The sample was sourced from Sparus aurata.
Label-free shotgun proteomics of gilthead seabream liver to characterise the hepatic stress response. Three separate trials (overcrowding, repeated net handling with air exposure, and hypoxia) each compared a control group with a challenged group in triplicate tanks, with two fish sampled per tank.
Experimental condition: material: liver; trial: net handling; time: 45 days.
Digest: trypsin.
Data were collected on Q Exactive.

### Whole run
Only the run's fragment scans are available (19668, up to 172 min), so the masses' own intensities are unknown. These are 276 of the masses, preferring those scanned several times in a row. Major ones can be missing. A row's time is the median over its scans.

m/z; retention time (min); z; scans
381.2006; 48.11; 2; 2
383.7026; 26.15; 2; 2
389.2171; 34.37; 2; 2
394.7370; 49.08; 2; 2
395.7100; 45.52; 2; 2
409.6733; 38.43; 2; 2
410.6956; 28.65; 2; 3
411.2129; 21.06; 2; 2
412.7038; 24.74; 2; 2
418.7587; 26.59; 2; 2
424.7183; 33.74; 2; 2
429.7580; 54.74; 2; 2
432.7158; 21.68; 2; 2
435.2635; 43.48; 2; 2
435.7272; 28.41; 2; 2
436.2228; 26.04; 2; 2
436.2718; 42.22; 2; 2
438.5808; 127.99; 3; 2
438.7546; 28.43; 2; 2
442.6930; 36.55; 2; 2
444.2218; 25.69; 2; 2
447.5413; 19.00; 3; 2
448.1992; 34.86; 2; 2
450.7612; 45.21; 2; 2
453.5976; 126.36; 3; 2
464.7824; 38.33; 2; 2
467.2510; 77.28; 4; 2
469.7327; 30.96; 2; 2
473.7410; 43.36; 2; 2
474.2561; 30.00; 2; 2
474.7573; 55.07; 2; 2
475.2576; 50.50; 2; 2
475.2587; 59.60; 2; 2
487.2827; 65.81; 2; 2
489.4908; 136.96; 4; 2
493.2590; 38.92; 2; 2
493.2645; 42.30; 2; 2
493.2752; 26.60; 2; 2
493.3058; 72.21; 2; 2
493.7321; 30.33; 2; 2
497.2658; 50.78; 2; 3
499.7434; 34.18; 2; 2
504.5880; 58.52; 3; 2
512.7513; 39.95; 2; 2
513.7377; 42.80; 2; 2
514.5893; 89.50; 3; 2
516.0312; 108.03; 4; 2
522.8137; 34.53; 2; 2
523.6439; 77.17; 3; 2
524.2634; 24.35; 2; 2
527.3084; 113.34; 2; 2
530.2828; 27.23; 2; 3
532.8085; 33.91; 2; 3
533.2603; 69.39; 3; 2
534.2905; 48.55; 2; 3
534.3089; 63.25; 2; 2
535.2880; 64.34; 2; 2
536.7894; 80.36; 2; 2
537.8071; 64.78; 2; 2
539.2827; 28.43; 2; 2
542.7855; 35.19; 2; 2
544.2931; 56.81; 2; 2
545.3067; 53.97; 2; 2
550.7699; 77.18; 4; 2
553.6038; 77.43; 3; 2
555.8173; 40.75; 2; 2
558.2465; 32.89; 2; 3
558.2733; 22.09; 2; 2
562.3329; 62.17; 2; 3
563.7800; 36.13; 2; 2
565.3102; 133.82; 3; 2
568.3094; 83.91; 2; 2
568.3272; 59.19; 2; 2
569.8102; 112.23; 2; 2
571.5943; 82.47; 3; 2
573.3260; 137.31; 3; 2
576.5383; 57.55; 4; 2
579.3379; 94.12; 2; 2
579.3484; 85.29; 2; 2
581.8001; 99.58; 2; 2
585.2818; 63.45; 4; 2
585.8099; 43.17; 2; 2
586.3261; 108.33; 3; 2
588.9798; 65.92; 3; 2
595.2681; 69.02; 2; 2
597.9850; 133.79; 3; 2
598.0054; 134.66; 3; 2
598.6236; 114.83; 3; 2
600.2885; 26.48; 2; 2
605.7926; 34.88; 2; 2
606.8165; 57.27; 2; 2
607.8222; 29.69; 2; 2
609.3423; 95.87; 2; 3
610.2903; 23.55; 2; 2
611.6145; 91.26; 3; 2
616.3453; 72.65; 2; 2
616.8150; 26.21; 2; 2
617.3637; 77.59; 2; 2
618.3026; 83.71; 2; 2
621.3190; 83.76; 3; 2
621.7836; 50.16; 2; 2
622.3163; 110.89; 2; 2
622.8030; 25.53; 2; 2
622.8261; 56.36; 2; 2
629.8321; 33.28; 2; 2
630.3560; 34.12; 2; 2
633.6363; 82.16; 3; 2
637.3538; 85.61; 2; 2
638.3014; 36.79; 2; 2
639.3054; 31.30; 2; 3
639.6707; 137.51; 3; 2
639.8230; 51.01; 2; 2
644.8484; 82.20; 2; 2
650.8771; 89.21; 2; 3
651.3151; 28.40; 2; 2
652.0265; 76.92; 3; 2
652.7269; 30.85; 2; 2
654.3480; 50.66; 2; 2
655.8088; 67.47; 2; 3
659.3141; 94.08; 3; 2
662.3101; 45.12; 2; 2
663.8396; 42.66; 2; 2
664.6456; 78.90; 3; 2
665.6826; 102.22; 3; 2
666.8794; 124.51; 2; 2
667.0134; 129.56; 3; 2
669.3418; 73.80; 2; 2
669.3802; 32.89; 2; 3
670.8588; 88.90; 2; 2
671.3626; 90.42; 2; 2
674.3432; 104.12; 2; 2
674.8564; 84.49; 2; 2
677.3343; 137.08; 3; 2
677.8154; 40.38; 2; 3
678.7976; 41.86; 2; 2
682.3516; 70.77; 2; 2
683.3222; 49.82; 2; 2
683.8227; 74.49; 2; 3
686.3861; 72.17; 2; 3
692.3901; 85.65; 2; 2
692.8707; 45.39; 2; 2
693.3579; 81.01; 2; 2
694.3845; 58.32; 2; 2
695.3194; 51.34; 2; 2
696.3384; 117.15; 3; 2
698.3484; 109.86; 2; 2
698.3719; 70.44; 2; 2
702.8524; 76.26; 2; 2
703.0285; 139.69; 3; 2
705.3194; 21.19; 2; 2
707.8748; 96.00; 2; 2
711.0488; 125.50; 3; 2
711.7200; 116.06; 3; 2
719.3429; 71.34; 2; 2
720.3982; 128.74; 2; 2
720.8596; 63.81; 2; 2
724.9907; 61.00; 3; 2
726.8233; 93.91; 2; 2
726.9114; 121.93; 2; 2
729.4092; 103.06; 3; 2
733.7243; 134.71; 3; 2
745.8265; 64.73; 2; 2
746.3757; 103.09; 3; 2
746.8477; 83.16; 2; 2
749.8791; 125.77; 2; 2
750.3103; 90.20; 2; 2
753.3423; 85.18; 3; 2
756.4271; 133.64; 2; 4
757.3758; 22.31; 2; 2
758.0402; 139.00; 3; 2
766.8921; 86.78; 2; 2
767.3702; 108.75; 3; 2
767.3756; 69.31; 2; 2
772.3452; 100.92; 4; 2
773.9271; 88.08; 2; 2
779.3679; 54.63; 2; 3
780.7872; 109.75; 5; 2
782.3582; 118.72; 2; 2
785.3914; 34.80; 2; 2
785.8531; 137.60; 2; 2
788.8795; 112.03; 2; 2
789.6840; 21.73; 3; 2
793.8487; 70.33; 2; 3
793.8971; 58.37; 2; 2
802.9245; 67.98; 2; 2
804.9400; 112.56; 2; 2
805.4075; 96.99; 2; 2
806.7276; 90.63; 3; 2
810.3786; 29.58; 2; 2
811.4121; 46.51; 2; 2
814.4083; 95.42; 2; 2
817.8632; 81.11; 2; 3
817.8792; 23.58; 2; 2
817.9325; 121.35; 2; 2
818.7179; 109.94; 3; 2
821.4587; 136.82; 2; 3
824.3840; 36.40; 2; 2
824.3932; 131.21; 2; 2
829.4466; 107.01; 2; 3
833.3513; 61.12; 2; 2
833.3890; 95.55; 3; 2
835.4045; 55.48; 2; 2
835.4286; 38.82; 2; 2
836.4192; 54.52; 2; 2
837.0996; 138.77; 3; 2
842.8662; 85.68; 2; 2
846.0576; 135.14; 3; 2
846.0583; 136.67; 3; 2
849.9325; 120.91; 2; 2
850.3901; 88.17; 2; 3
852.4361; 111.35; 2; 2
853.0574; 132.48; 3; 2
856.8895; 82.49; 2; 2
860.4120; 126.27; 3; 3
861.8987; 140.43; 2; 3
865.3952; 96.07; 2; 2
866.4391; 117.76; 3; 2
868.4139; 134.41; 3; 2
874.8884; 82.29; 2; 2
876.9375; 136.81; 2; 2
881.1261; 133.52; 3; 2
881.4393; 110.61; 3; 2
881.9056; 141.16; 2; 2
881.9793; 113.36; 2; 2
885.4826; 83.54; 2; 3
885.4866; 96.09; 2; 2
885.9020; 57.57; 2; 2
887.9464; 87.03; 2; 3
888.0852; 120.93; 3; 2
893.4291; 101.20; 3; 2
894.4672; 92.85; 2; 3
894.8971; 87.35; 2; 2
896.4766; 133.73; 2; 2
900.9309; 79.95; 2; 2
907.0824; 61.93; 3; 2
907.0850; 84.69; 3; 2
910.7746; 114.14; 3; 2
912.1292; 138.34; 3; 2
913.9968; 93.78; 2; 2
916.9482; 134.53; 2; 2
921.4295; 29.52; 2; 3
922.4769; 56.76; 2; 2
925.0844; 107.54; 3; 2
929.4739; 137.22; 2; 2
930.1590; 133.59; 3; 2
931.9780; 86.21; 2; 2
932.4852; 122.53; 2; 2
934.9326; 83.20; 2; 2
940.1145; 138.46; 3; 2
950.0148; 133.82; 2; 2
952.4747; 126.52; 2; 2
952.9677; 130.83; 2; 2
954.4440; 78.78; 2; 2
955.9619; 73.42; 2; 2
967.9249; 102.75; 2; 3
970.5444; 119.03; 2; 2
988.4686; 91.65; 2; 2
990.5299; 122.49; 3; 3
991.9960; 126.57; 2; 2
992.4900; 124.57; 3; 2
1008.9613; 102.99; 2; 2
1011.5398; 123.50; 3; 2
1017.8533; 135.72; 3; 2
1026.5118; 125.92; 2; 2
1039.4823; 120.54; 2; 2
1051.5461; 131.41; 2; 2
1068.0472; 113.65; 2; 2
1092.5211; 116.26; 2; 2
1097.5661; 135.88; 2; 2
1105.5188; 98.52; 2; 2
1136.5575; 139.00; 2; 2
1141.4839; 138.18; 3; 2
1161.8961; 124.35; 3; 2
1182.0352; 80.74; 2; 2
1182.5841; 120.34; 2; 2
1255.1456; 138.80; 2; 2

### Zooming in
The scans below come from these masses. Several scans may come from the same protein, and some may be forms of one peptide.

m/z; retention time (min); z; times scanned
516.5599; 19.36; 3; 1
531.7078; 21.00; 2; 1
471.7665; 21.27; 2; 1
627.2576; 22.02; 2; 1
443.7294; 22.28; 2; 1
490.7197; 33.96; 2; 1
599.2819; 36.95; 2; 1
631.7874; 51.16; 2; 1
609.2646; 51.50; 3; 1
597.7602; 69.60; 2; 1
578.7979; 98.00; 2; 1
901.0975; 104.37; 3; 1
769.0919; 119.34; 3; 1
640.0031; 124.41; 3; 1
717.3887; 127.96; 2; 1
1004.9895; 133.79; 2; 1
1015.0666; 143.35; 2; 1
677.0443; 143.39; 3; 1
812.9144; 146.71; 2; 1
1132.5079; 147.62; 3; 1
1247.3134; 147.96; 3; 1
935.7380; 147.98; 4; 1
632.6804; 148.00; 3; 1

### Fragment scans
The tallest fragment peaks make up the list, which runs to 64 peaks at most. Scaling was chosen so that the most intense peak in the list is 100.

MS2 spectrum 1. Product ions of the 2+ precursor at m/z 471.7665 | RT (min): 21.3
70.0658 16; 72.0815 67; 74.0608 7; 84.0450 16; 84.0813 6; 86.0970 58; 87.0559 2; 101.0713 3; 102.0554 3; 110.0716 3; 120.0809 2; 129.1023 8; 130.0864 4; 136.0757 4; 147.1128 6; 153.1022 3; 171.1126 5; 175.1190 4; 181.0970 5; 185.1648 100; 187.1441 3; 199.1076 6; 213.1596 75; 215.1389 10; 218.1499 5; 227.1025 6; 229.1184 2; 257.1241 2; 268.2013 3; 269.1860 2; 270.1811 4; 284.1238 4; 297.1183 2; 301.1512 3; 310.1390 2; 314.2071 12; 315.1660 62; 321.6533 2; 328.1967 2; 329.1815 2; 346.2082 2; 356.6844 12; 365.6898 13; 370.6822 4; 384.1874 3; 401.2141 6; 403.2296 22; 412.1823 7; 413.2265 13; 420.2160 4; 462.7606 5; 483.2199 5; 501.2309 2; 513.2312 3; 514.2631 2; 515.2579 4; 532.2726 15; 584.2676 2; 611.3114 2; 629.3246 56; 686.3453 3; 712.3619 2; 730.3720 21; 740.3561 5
Fragment assignments: 147.1128 (y1+) | 218.1499 (y2+) | 346.2082 (y3+) | 403.2296 (y4+) | 532.2726 (y5+) | 629.3246 (y6+) | 315.1660 (y6++) | 730.3720 (y7+) | 365.6898 (y7++) | 213.1596 (b2+) | 314.2071 (b3+) | 129.1023 (y1-H2O+) | 130.0864 (y1-NH3+) | 328.1967 (y3-H2O+) | 329.1815 (y3-NH3+) | 514.2631 (y5-H2O+) | 611.3114 (y6-H2O+) | 712.3619 (y7-H2O+) | 356.6844 (y7-H2O++) | 413.2265 (y8-H2O++) | 185.1648 (a2+) | 462.7606 (precursor-H2O++) | 171.1126 (internal TP-CO) | 181.0970 (internal TP-H2O) | 187.1441 (internal LT-CO) | 199.1076 (internal TP) | 215.1389 (internal LT) | 227.1025 (internal PE) | 257.1241 (internal GQA) | 284.1238 (internal PEG) | 412.1823 (internal PEGQ) | 483.2199 (internal PEGQA) | 70.0658 (imm(P)) | 72.0815 (imm(V)) | 74.0608 (imm(T)) | 84.0450 (imm(E-H2O)) | 84.0813 (imm(K-NH3)) | 86.0970 (imm(L/I)) | 101.0713 (imm(Q)) | 102.0554 (imm(E))
Likeliest peptide: VLTPEGQAK [99%]

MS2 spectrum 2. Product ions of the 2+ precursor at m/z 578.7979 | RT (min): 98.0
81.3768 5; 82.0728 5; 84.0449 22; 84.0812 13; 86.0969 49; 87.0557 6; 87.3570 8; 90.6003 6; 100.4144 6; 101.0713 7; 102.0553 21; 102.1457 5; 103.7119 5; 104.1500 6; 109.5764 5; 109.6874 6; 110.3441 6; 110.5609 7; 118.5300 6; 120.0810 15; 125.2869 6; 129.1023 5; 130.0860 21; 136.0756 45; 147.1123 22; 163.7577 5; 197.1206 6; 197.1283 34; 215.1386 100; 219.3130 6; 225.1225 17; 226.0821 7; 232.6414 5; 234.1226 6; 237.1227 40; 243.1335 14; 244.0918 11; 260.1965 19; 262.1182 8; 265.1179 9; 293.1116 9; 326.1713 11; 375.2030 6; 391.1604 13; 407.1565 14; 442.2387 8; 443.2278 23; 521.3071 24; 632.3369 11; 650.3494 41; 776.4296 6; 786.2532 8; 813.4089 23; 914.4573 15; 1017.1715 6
Fragment assignments: 147.1123 (y1+) | 260.1965 (y2+) | 521.3071 (y4+) | 650.3494 (y5+) | 813.4089 (y6+) | 914.4573 (y7+) | 243.1335 (b2+) | 129.1023 (y1-H2O+) | 130.0860 (y1-NH3+) | 632.3369 (y5-H2O+) | 225.1225 (b2-H2O+) | 326.1713 (b3-H2O+) | 102.0553 (a1+) | 215.1386 (a2+) | 226.0821 (internal EN-H2O) | 234.1226 (internal NF-CO) | 237.1227 (internal TY-CO) | 244.0918 (internal EN) | 262.1182 (internal NF) | 265.1179 (internal TY) | 293.1116 (internal YE) | 375.2030 (internal NFL) | 391.1604 (internal ENF) | 407.1565 (internal YEN) | 84.0449 (imm(E-H2O)) | 84.0812 (imm(K-NH3)) | 86.0969 (imm(L/I)) | 87.0557 (imm(N)) | 120.0810 (imm(F)) | 136.0756 (imm(Y))
Likeliest peptide: ELTYENFLK [99%]

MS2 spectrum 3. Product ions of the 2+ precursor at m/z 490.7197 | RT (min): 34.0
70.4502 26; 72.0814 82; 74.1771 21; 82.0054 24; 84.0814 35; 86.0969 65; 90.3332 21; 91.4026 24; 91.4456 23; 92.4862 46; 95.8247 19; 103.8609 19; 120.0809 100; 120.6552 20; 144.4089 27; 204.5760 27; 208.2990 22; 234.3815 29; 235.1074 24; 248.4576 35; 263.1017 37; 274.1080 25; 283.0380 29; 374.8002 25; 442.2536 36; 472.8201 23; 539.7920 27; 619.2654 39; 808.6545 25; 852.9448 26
Fragment assignments: 619.2654 (y5+) | 263.1017 (b2+) | 235.1074 (a2+) | 72.0814 (imm(V)) | 120.0809 (imm(F))
Likeliest peptide: FDVEEEGR [90%]

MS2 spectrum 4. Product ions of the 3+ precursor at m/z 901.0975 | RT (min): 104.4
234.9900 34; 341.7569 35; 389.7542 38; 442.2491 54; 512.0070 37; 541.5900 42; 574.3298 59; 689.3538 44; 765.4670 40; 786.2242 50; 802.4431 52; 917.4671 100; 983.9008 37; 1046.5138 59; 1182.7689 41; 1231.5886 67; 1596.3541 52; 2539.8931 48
Fragment assignments: 574.3298 (y5+) | 689.3538 (y6+) | 802.4431 (y7+) | 917.4671 (y8+) | 1046.5138 (y9+) | 1231.5886 (y11+)
Likeliest peptide: LLKPEC(cam)DLDEAWGQEDLDTAVQR [90%]

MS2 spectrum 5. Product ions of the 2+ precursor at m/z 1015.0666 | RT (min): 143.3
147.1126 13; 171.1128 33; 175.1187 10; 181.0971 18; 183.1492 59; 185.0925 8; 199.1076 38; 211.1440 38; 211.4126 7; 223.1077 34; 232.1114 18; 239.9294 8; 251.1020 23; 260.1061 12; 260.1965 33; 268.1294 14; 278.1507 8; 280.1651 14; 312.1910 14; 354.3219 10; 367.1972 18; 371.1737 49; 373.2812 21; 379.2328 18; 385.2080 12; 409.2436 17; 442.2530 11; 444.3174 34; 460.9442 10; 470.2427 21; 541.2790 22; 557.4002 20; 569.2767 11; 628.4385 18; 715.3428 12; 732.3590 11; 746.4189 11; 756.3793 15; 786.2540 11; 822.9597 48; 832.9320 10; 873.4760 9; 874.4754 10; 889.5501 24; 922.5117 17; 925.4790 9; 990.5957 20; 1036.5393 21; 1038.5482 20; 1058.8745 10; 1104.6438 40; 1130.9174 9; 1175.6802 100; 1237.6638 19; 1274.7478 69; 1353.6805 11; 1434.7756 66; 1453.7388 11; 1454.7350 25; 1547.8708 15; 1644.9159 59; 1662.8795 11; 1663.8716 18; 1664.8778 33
Fragment assignments: 147.1126 (y1+) | 260.1965 (y2+) | 373.2812 (y3+) | 444.3174 (y4+) | 557.4002 (y5+) | 628.4385 (y6+) | 889.5501 (y8+) | 990.5957 (y9+) | 1104.6438 (y10+) | 1175.6802 (y11+) | 1274.7478 (y12+) | 1434.7756 (y13+) | 1547.8708 (y14+) | 1644.9159 (y15+) | 822.9597 (y15++) | 873.4760 (y16++) | 385.2080 (b4+) | 925.4790 (b9+) | 367.1972 (b4-H2O+) | 171.1128 (internal VA) | 181.0971 (internal PT-H2O) | 183.1492 (internal PL-CO) | 185.0925 (internal SP) | 199.1076 (internal PT) | 211.1440 (internal PL) | 232.1114 (internal C(cam)V-CO) | 260.1061 (internal C(cam)V) | 312.1910 (internal TPL) | 371.1737 (internal PLC(cam)) | 409.2436 (internal PTPL) | 470.2427 (internal PLC(cam)V) | 541.2790 (internal PLC(cam)VA) | 569.2767 (internal PTPLC(cam))
Likeliest peptide: VSPTPLC(cam)VANTNFALALLK [90%]

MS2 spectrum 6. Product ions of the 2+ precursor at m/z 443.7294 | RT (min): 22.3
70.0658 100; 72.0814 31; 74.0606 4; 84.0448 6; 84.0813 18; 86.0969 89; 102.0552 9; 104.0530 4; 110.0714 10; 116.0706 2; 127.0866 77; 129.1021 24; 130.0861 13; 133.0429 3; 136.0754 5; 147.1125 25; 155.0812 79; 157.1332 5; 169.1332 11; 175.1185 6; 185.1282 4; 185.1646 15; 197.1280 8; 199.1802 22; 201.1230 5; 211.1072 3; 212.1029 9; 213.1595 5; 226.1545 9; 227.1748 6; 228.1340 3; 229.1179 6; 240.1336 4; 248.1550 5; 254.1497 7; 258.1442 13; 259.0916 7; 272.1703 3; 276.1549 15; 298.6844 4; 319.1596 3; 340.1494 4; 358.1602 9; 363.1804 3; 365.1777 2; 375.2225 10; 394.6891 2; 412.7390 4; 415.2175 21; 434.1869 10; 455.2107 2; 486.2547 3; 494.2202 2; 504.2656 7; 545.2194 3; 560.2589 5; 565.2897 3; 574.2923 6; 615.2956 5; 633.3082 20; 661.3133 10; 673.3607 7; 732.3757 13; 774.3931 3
Fragment assignments: 147.1125 (y1+) | 276.1549 (y2+) | 375.2225 (y3+) | 504.2656 (y4+) | 633.3082 (y5+) | 732.3757 (y6+) | 415.2175 (y7++) | 155.0812 (b2+) | 254.1497 (b3+) | 129.1021 (y1-H2O+) | 130.0861 (y1-NH3+) | 258.1442 (y2-H2O+) | 486.2547 (y4-H2O+) | 615.2956 (y5-H2O+) | 365.1777 (b4-H2O+) | 494.2202 (b5-H2O+) | 127.0866 (a2+) | 226.1545 (a3+) | 169.1332 (internal PV-CO) | 197.1280 (internal PV) | 201.1230 (internal VE-CO) | 211.1072 (internal VE-H2O) | 229.1179 (internal VE) | 259.0916 (internal EE) | 340.1494 (internal VEE-H2O) | 358.1602 (internal VEE) | 455.2107 (internal PVEE) | 70.0658 (imm(P)) | 72.0814 (imm(V)) | 84.0448 (imm(E-H2O)) | 84.0813 (imm(K-NH3)) | 102.0552 (imm(E))
Likeliest peptide: GPVEEVEK [99%]

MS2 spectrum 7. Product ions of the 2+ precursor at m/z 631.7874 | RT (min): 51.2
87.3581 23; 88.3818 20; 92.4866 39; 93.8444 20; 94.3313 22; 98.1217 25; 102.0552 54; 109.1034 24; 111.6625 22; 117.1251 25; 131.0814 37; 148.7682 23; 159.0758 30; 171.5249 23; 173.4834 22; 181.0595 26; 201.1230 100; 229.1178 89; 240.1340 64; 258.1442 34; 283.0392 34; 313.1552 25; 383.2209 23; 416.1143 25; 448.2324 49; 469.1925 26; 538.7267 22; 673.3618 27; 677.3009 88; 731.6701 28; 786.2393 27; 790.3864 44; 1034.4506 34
Fragment assignments: 448.2324 (y3+) | 677.3009 (y5+) | 790.3864 (y6+) | 1034.4506 (y8+) | 229.1178 (b2+) | 201.1230 (a2+) | 102.0552 (imm(E))
Likeliest peptide: VEDELNDIC(cam)R [90%]

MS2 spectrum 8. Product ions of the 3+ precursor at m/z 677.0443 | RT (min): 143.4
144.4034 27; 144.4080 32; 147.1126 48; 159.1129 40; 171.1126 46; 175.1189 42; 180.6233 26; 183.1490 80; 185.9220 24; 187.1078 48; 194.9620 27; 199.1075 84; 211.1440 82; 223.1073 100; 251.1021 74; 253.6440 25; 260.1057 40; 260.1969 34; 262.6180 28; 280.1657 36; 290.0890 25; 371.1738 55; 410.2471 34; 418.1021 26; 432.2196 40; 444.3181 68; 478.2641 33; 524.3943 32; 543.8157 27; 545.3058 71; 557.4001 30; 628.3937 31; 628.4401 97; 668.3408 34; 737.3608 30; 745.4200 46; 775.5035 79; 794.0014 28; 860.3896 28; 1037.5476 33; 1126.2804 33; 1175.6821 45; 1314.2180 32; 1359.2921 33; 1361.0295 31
The same neutral mass as scan 5, at another charge and at about the same time. Recurring here: that scan's y1+, y2+, y4+, y5+, y6+ and y11+.
Fragment assignments: 147.1126 (y1+) | 260.1969 (y2+) | 444.3181 (y4+) | 557.4001 (y5+) | 628.4401 (y6+) | 775.5035 (y7+) | 1175.6821 (y11+) | 187.1078 (b2+) | 543.8157 (y10-H2O++) | 737.3608 (b7-H2O+) | 159.1129 (a2+) | 371.1738 (internal PLC(cam)) | 668.3408 (internal PTPLC(cam)V)
Likeliest peptide: VSPTPLC(cam)VANTNFALALLK [90%]

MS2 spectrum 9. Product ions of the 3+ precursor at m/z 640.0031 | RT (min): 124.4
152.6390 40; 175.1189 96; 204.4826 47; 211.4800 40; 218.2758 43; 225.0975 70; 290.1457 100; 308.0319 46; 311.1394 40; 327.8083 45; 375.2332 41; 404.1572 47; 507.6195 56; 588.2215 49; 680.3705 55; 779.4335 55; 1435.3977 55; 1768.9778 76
Fragment assignments: 175.1189 (y1+) | 290.1457 (y2+) | 225.0975 (b2+) | 680.3705 (b7+) | 779.4335 (b8+)
Likeliest peptide: HSGLLTAVLANHWLDDR [90%]

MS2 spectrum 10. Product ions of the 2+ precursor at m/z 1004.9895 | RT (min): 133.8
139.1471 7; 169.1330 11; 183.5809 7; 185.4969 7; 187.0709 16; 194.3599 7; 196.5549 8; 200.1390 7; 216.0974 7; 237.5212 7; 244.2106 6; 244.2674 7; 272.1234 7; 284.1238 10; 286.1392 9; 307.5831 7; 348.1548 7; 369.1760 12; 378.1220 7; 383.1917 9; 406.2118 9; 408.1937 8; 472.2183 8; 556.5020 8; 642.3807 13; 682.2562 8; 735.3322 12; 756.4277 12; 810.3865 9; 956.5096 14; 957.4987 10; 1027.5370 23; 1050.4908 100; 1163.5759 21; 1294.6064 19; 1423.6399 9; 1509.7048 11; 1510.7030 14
Fragment assignments: 406.2118 (y3+) | 735.3322 (y6+) | 1050.4908 (y9+) | 1163.5759 (y10+) | 1294.6064 (y11+) | 1509.7048 (y13+) | 187.0709 (b2+) | 286.1392 (b3+) | 369.1760 (b4-H2O+) | 216.0974 (internal SQ) | 348.1548 (internal AFE) | 1510.7030 (y13+ isotope)
Likeliest peptide: GEVTLSQMIPAFEAEC(cam)VK [90%]

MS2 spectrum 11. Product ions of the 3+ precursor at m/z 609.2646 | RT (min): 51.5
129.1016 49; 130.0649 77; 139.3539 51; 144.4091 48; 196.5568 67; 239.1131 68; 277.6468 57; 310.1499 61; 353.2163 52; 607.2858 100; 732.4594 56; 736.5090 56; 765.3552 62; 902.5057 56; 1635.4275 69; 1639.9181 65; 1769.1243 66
Fragment assignments: 607.2858 (y5+) | 765.3552 (y7+) | 239.1131 (b2+) | 310.1499 (b3+)
Likeliest peptide: THAYGWESESAMETAR [90%]

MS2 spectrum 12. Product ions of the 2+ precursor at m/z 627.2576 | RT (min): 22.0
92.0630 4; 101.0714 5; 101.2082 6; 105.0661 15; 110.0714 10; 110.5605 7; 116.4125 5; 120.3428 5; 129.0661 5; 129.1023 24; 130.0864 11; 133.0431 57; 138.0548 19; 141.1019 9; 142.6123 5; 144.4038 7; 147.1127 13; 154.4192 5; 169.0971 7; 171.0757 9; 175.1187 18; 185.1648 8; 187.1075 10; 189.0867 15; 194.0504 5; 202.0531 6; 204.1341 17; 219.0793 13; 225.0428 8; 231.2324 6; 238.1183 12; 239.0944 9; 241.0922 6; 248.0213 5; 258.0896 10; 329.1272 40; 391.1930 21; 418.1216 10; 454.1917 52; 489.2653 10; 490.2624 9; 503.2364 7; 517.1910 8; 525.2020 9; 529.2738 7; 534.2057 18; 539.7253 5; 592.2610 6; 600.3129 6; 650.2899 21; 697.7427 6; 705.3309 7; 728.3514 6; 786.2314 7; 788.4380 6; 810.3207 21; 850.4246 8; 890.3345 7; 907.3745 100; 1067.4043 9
Fragment assignments: 175.1187 (y1+) | 391.1930 (y3+) | 490.2624 (y4+) | 650.2899 (y5+) | 810.3207 (y6+) | 907.3745 (y7+) | 454.1917 (y7++) | 1067.4043 (y8+) | 534.2057 (y8++) | 187.1075 (b2+) | 525.2020 (y8-H2O++) | 169.0971 (b2-H2O+) | 329.1272 (b3-H2O+) | 258.0896 (internal C(cam)P) | 418.1216 (internal C(cam)PC(cam)) | 517.1910 (internal PC(cam)C(cam)V) | 133.0431 (imm(C(cam)))
Likeliest peptide: VSC(cam)PC(cam)C(cam)VSER [99%]

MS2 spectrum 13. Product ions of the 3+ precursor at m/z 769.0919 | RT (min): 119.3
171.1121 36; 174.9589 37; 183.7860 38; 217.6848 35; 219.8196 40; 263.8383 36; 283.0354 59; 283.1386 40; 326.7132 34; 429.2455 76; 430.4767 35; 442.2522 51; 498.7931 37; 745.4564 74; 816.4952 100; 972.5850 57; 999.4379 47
Fragment assignments: 745.4564 (y7+) | 816.4952 (y8+) | 972.5850 (y10+) | 171.1121 (b2+)
Likeliest peptide: AVAQNSQHALLAEGVAASVLLSR [60%]

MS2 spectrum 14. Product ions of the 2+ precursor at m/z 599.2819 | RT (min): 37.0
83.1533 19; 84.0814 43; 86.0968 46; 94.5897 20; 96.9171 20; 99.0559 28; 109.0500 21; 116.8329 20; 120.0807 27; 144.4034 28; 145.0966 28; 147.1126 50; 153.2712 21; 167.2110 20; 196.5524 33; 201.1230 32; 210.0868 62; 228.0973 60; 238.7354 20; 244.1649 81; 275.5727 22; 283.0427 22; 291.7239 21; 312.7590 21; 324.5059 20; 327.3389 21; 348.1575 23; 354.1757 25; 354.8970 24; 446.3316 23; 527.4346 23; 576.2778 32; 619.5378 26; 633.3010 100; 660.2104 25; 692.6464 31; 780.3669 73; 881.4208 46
Fragment assignments: 147.1126 (y1+) | 244.1649 (y2+) | 576.2778 (y6+) | 633.3010 (y7+) | 780.3669 (y8+) | 881.4208 (y9+) | 228.0973 (b3-H2O+) | 84.0814 (imm(K-NH3)) | 120.0807 (imm(F))
Likeliest peptide: GSTATFGGGSMPK [99%]

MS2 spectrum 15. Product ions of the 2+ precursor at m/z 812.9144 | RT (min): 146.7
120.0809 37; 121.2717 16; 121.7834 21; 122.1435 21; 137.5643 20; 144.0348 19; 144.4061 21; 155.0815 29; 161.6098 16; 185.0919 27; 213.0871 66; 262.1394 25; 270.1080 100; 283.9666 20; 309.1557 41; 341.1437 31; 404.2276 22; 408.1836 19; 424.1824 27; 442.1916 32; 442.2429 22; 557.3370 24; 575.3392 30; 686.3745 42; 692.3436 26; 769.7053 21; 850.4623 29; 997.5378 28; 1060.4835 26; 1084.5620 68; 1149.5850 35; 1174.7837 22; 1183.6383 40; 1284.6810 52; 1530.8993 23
Fragment assignments: 262.1394 (y2+) | 575.3392 (y5+) | 850.4623 (y7+) | 997.5378 (y8+) | 1084.5620 (y9+) | 1183.6383 (y10+) | 1284.6810 (y11+) | 213.0871 (b2+) | 270.1080 (b3+) | 341.1437 (b4+) | 442.1916 (b5+) | 557.3370 (y5-H2O+) | 686.3745 (y6-NH3+) | 424.1824 (b5-H2O+) | 185.0919 (a2+) | 155.0815 (internal PG) | 120.0809 (imm(F))
Likeliest peptide: DPGATVSFFQSLLDK [99%]

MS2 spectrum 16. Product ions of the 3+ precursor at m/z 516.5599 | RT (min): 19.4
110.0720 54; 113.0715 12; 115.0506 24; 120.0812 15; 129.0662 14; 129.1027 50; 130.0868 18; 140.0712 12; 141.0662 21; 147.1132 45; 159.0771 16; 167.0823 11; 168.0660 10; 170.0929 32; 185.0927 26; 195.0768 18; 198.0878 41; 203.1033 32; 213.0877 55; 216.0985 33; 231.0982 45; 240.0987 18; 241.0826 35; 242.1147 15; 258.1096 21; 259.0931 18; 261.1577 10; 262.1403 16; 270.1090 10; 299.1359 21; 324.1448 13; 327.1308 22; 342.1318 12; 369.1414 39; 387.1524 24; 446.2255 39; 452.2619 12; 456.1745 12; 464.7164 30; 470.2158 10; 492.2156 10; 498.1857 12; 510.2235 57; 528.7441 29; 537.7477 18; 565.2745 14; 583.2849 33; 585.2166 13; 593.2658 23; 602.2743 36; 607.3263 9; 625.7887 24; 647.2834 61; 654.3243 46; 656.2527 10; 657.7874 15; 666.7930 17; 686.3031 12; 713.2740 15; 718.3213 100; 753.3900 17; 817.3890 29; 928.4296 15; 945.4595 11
Fragment assignments: 147.1132 (y1+) | 262.1403 (y2+) | 510.2235 (y4+) | 647.2834 (y5+) | 324.1448 (y5++) | 718.3213 (y6+) | 817.3890 (y7+) | 537.7477 (y9++) | 602.2743 (y10++) | 666.7930 (y11++) | 115.0506 (b2+) | 216.0985 (b3+) | 129.1027 (y1-H2O+) | 130.0868 (y1-NH3+) | 446.2255 (y4-CH4SO+) | 492.2156 (y4-H2O+) | 583.2849 (y5-CH4SO+) | 654.3243 (y6-CH4SO+) | 753.3900 (y7-CH4SO+) | 928.4296 (y8-NH3+) | 464.7164 (y8-NH3++) | 528.7441 (y9-H2O++) | 593.2658 (y10-H2O++) | 657.7874 (y11-H2O++) | 198.0878 (b3-H2O+) | 327.1308 (b4-H2O+) | 456.1745 (b5-H2O+) | 585.2166 (b6-H2O+) | 713.2740 (b7-H2O+) | 141.0662 (internal GT-H2O) | 159.0771 (internal GT) | 203.1033 (internal TE-CO) | 213.0877 (internal TE-H2O) | 231.0982 (internal TE) | 240.0987 (internal EQ-H2O) | 241.0826 (internal EE-H2O) | 258.1096 (internal EQ) | 259.0931 (internal EE) | 369.1414 (internal EEQ-H2O) | 387.1524 (internal EEQ) | 110.0720 (imm(H))
Likeliest peptide: GGTEEEQVAHTM(ox)DK [99%]

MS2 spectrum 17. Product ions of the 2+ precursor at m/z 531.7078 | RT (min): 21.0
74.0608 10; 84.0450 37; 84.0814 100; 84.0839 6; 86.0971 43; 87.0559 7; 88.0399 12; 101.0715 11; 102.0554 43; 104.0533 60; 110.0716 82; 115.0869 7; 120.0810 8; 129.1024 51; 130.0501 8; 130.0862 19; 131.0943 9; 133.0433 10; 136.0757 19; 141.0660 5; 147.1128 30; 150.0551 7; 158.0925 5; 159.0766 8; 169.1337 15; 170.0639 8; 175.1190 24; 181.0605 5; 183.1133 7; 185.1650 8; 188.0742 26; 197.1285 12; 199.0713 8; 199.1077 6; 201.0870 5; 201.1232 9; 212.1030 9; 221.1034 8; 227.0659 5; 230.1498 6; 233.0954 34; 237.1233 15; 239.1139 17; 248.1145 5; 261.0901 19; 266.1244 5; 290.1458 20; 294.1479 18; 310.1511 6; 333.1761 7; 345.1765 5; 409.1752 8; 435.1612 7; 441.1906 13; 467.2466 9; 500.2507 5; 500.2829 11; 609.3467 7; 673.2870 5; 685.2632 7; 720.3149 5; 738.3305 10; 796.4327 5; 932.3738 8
Fragment assignments: 147.1128 (y1+) | 294.1479 (y2+) | 409.1752 (y3+) | 673.2870 (y5+) | 261.0901 (b2+) | 129.1024 (y1-H2O+) | 130.0862 (y1-NH3+) | 230.1498 (y2-CH4SO+) | 345.1765 (y3-CH4SO+) | 738.3305 (y6-CH4SO+) | 233.0954 (a2+) | 74.0608 (imm(T)) | 84.0450 (imm(E-H2O)) | 84.0814 (imm(K-NH3)) | 88.0399 (imm(D)) | 102.0554 (imm(E)) | 104.0533 (imm(M)) | 136.0757 (imm(Y))
Likeliest peptide: MEETYDM(ox)K [98%]

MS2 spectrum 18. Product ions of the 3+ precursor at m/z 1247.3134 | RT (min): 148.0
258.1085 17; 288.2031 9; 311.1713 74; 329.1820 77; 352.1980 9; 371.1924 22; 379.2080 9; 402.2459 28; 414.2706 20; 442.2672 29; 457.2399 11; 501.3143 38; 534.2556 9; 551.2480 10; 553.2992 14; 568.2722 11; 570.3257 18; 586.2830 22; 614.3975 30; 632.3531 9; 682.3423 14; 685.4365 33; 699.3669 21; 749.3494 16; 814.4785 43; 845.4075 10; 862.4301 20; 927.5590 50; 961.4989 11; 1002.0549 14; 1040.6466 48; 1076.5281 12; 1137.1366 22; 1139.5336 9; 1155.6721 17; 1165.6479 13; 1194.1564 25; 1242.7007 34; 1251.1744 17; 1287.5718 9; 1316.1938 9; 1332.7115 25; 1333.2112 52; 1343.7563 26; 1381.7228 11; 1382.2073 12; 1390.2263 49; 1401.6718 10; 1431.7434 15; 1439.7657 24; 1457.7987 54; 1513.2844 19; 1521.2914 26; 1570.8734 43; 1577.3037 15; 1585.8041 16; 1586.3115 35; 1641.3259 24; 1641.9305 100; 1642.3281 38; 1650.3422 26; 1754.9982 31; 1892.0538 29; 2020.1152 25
Fragment assignments: 288.2031 (y2+) | 402.2459 (y3+) | 501.3143 (y4+) | 614.3975 (y5+) | 685.4365 (y6+) | 814.4785 (y7+) | 927.5590 (y8+) | 1040.6466 (y9+) | 1155.6721 (y10+) | 1242.7007 (y11+) | 1343.7563 (y12+) | 1457.7987 (y13+) | 1570.8734 (y14+) | 1641.9305 (y15+) | 1754.9982 (y16+) | 1892.0538 (y17+) | 2020.1152 (y18+) | 1137.1366 (y21++) | 1165.6479 (y22++) | 1194.1564 (y23++) | 1251.1744 (y24++) | 1332.7115 (y25++) | 1390.2263 (y26++) | 1439.7657 (y27++) | 1521.2914 (y28++) | 1585.8041 (y29++) | 329.1820 (b3+) | 442.2672 (b4+) | 570.3257 (b5+) | 699.3669 (b6+) | 862.4301 (b7+) | 961.4989 (b8+) | 1076.5281 (b9+) | 1002.0549 (y18-NH3++) | 1381.7228 (y26-NH3++) | 1577.3037 (y29-NH3++) | 1641.3259 (y30-NH3++) | 311.1713 (b3-H2O+) | 553.2992 (b5-NH3+) | 682.3423 (b6-NH3+) | 845.4075 (b7-NH3+) | 414.2706 (a4+) | 258.1085 (internal QE) | 371.1924 (internal IQE) | 379.2080 (internal QHI) | 457.2399 (internal SQIQ) | 534.2556 (internal IQEY) | 632.3531 (internal PGVQHI) | 1333.2112 (y25++ isotope) | 1586.3115 (y29++ isotope)
Likeliest peptide: ISQIQEYVDYNGGPGVQHIALNTSDIIEAIVNLR [99%]

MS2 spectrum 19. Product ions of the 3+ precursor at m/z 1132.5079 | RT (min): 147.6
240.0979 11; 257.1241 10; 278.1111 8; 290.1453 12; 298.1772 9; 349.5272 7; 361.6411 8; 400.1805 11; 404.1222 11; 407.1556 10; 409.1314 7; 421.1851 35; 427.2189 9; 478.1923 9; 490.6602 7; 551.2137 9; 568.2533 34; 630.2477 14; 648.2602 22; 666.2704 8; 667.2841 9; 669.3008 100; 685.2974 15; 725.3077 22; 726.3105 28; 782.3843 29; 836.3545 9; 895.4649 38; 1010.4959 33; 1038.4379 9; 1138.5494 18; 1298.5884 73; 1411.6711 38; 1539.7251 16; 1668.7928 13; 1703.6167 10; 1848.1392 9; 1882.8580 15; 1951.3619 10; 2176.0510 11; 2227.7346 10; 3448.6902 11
Fragment assignments: 290.1453 (y2+) | 421.1851 (y3+) | 568.2533 (y4+) | 669.3008 (y5+) | 782.3843 (y6+) | 895.4649 (y7+) | 1010.4959 (y8+) | 1138.5494 (y9+) | 1298.5884 (y10+) | 1411.6711 (y11+) | 1539.7251 (y12+) | 1882.8580 (y15+) | 278.1111 (b3+) | 407.1556 (b4+) | 666.2704 (b7+) | 648.2602 (b7-H2O+) | 257.1241 (internal QQ) | 404.1222 (internal C(cam)QD) | 427.2189 (internal PTDI) | 685.2974 (internal PTDIEE)
Likeliest peptide: GYGESTAPTDIEEYSQQQLC(cam)QDLITFMDR [99%]

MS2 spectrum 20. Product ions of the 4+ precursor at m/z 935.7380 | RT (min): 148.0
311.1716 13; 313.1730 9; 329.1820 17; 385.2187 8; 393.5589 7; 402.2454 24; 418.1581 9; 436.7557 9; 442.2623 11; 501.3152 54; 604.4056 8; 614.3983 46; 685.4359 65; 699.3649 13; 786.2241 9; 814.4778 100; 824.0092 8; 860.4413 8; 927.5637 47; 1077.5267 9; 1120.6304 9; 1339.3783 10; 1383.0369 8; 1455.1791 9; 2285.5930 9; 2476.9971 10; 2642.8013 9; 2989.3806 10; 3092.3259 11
Same neutral mass as scan 18, at another charge and at about the same time. The peaks in common include scan 18's b4+, b6+, y3+, y4+, y5+, y6+, y7+ and y8+.
Fragment assignments: 402.2454 (y3+) | 501.3152 (y4+) | 614.3983 (y5+) | 685.4359 (y6+) | 814.4778 (y7+) | 927.5637 (y8+) | 329.1820 (b3+) | 442.2623 (b4+) | 699.3649 (b6+) | 385.2187 (y3-NH3+) | 311.1716 (b3-H2O+) | 418.1581 (internal NTSD)
Likeliest peptide: ISQIQEYVDYNGGPGVQHIALNTSDIIEAIVNLR [90%]

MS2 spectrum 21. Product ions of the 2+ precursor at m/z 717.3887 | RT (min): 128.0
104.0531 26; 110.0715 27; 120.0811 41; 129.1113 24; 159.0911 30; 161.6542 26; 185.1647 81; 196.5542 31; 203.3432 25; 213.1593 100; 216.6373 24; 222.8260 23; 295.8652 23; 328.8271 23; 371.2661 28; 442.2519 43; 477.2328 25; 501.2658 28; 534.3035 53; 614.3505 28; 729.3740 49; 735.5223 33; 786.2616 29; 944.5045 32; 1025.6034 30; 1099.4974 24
Fragment assignments: 501.2658 (y5+) | 614.3505 (y6+) | 729.3740 (y7+) | 213.1593 (b2+) | 185.1647 (a2+) | 477.2328 (internal FTID) | 104.0531 (imm(M)) | 120.0811 (imm(F))
Likeliest peptide: IVMFTIDIGEAPK [90%]

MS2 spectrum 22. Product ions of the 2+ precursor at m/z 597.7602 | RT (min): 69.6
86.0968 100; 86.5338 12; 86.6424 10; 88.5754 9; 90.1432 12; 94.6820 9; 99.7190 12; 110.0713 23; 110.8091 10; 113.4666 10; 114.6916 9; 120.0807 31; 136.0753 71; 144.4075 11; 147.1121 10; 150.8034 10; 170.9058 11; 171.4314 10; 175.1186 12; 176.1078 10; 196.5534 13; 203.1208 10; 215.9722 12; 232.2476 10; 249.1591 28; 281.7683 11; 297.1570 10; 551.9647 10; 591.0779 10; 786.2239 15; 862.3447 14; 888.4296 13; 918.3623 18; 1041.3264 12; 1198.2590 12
Fragment assignments: no ion series assigned
Likeliest peptide: no peptide assigned

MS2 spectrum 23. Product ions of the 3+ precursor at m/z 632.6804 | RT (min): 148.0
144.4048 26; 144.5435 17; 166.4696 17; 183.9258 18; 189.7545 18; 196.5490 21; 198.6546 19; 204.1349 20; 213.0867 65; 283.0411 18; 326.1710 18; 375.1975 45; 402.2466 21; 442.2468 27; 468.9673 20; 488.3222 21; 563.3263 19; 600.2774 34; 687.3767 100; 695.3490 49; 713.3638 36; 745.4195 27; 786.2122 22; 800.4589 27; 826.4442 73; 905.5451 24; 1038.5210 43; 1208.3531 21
Fragment assignments: 204.1349 (y2+) | 375.1975 (y4+) | 745.4195 (y8+) | 600.2774 (b5+) | 713.3638 (b6+) | 826.4442 (b7+) | 1038.5210 (b9+) | 695.3490 (b6-H2O+) | 326.1710 (internal LPD)
Likeliest peptide: DFIHSLLPDILGSIGNGK [90%]

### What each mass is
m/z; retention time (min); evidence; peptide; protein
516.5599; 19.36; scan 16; GGTEEEQVAHTM(ox)DK; TALDO1
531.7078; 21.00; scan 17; MEETYDM(ox)K; Leukocyte elastase inhibitor (A0A671Z3E8)
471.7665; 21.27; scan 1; VLTPEGQAK; hpda
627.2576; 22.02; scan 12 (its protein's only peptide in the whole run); VSC(cam)PC(cam)C(cam)VSER; ano10b (rests on one peptide)
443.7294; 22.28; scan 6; GPVEEVEK; HDLBP
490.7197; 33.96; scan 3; FDVEEEGR; GCN1
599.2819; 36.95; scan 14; GSTATFGGGSMPK; PDIA6
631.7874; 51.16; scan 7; VEDELNDIC(cam)R; YWHAE
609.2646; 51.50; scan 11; THAYGWESESAMETAR; NFS1
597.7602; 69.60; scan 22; not assigned; -
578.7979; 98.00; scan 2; ELTYENFLK; Leukocyte elastase inhibitor (A0A671Z3E8)
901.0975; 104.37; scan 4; LLKPEC(cam)DLDEAWGQEDLDTAVQR; GCN1
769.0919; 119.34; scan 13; AVAQNSQHALLAEGVAASVLLSR (uncertain); GCN1, if the peptide is right
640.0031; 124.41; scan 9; HSGLLTAVLANHWLDDR; Epoxide hydrolase 2, cytoplasmic (A0A671Z0Y3)
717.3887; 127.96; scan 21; IVMFTIDIGEAPK; TMED2
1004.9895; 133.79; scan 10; GEVTLSQMIPAFEAEC(cam)VK; Epoxide hydrolase 2, cytoplasmic (A0A671Z0Y3)
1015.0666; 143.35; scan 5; VSPTPLC(cam)VANTNFALALLK; a variant or close relative of Leukocyte elastase inhibitor (A0A671Z3E8)
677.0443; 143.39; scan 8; VSPTPLC(cam)VANTNFALALLK; a variant or close relative of Leukocyte elastase inhibitor (A0A671Z3E8)
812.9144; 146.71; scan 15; DPGATVSFFQSLLDK; hnmt
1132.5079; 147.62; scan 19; GYGESTAPTDIEEYSQQQLC(cam)QDLITFMDR; Epoxide hydrolase 2, cytoplasmic (A0A671Z0Y3)
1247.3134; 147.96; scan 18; ISQIQEYVDYNGGPGVQHIALNTSDIIEAIVNLR; hpda
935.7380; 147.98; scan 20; ISQIQEYVDYNGGPGVQHIALNTSDIIEAIVNLR; hpda
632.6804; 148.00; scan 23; DFIHSLLPDILGSIGNGK; hnmt

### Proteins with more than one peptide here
- Scans 1, 18 and 20: 2 peptides of 4-hydroxyphenylpyruvate dioxygenase (hpda, A0A671TRB6). These scans cover residues 250-283 and 384-392 of its 395 residues.
- Scans 2, 5, 8 and 17: 3 peptides of Leukocyte elastase inhibitor (LOC115569725, A0A671Z3E8) or of its close relatives.
- Scans 3 and 4: 2 peptides of GCN1 activator of EIF2AK4 (GCN1, A0A671VNW3). These scans cover residues 915-937 and 1121-1128 of its 2656 residues. Scan 13 may belong here too.
- Scans 9, 10 and 19: 3 peptides of Epoxide hydrolase 2, cytoplasmic (LOC115577027, A0A671Z0Y3). These scans cover residues 55-72, 114-130 and 294-322 of its 561 residues.
- Scans 15 and 23: 2 peptides of Histamine N-methyltransferase (hnmt, A0A671XNE4). These scans cover residues 34-51 and 150-164 of its 539 residues.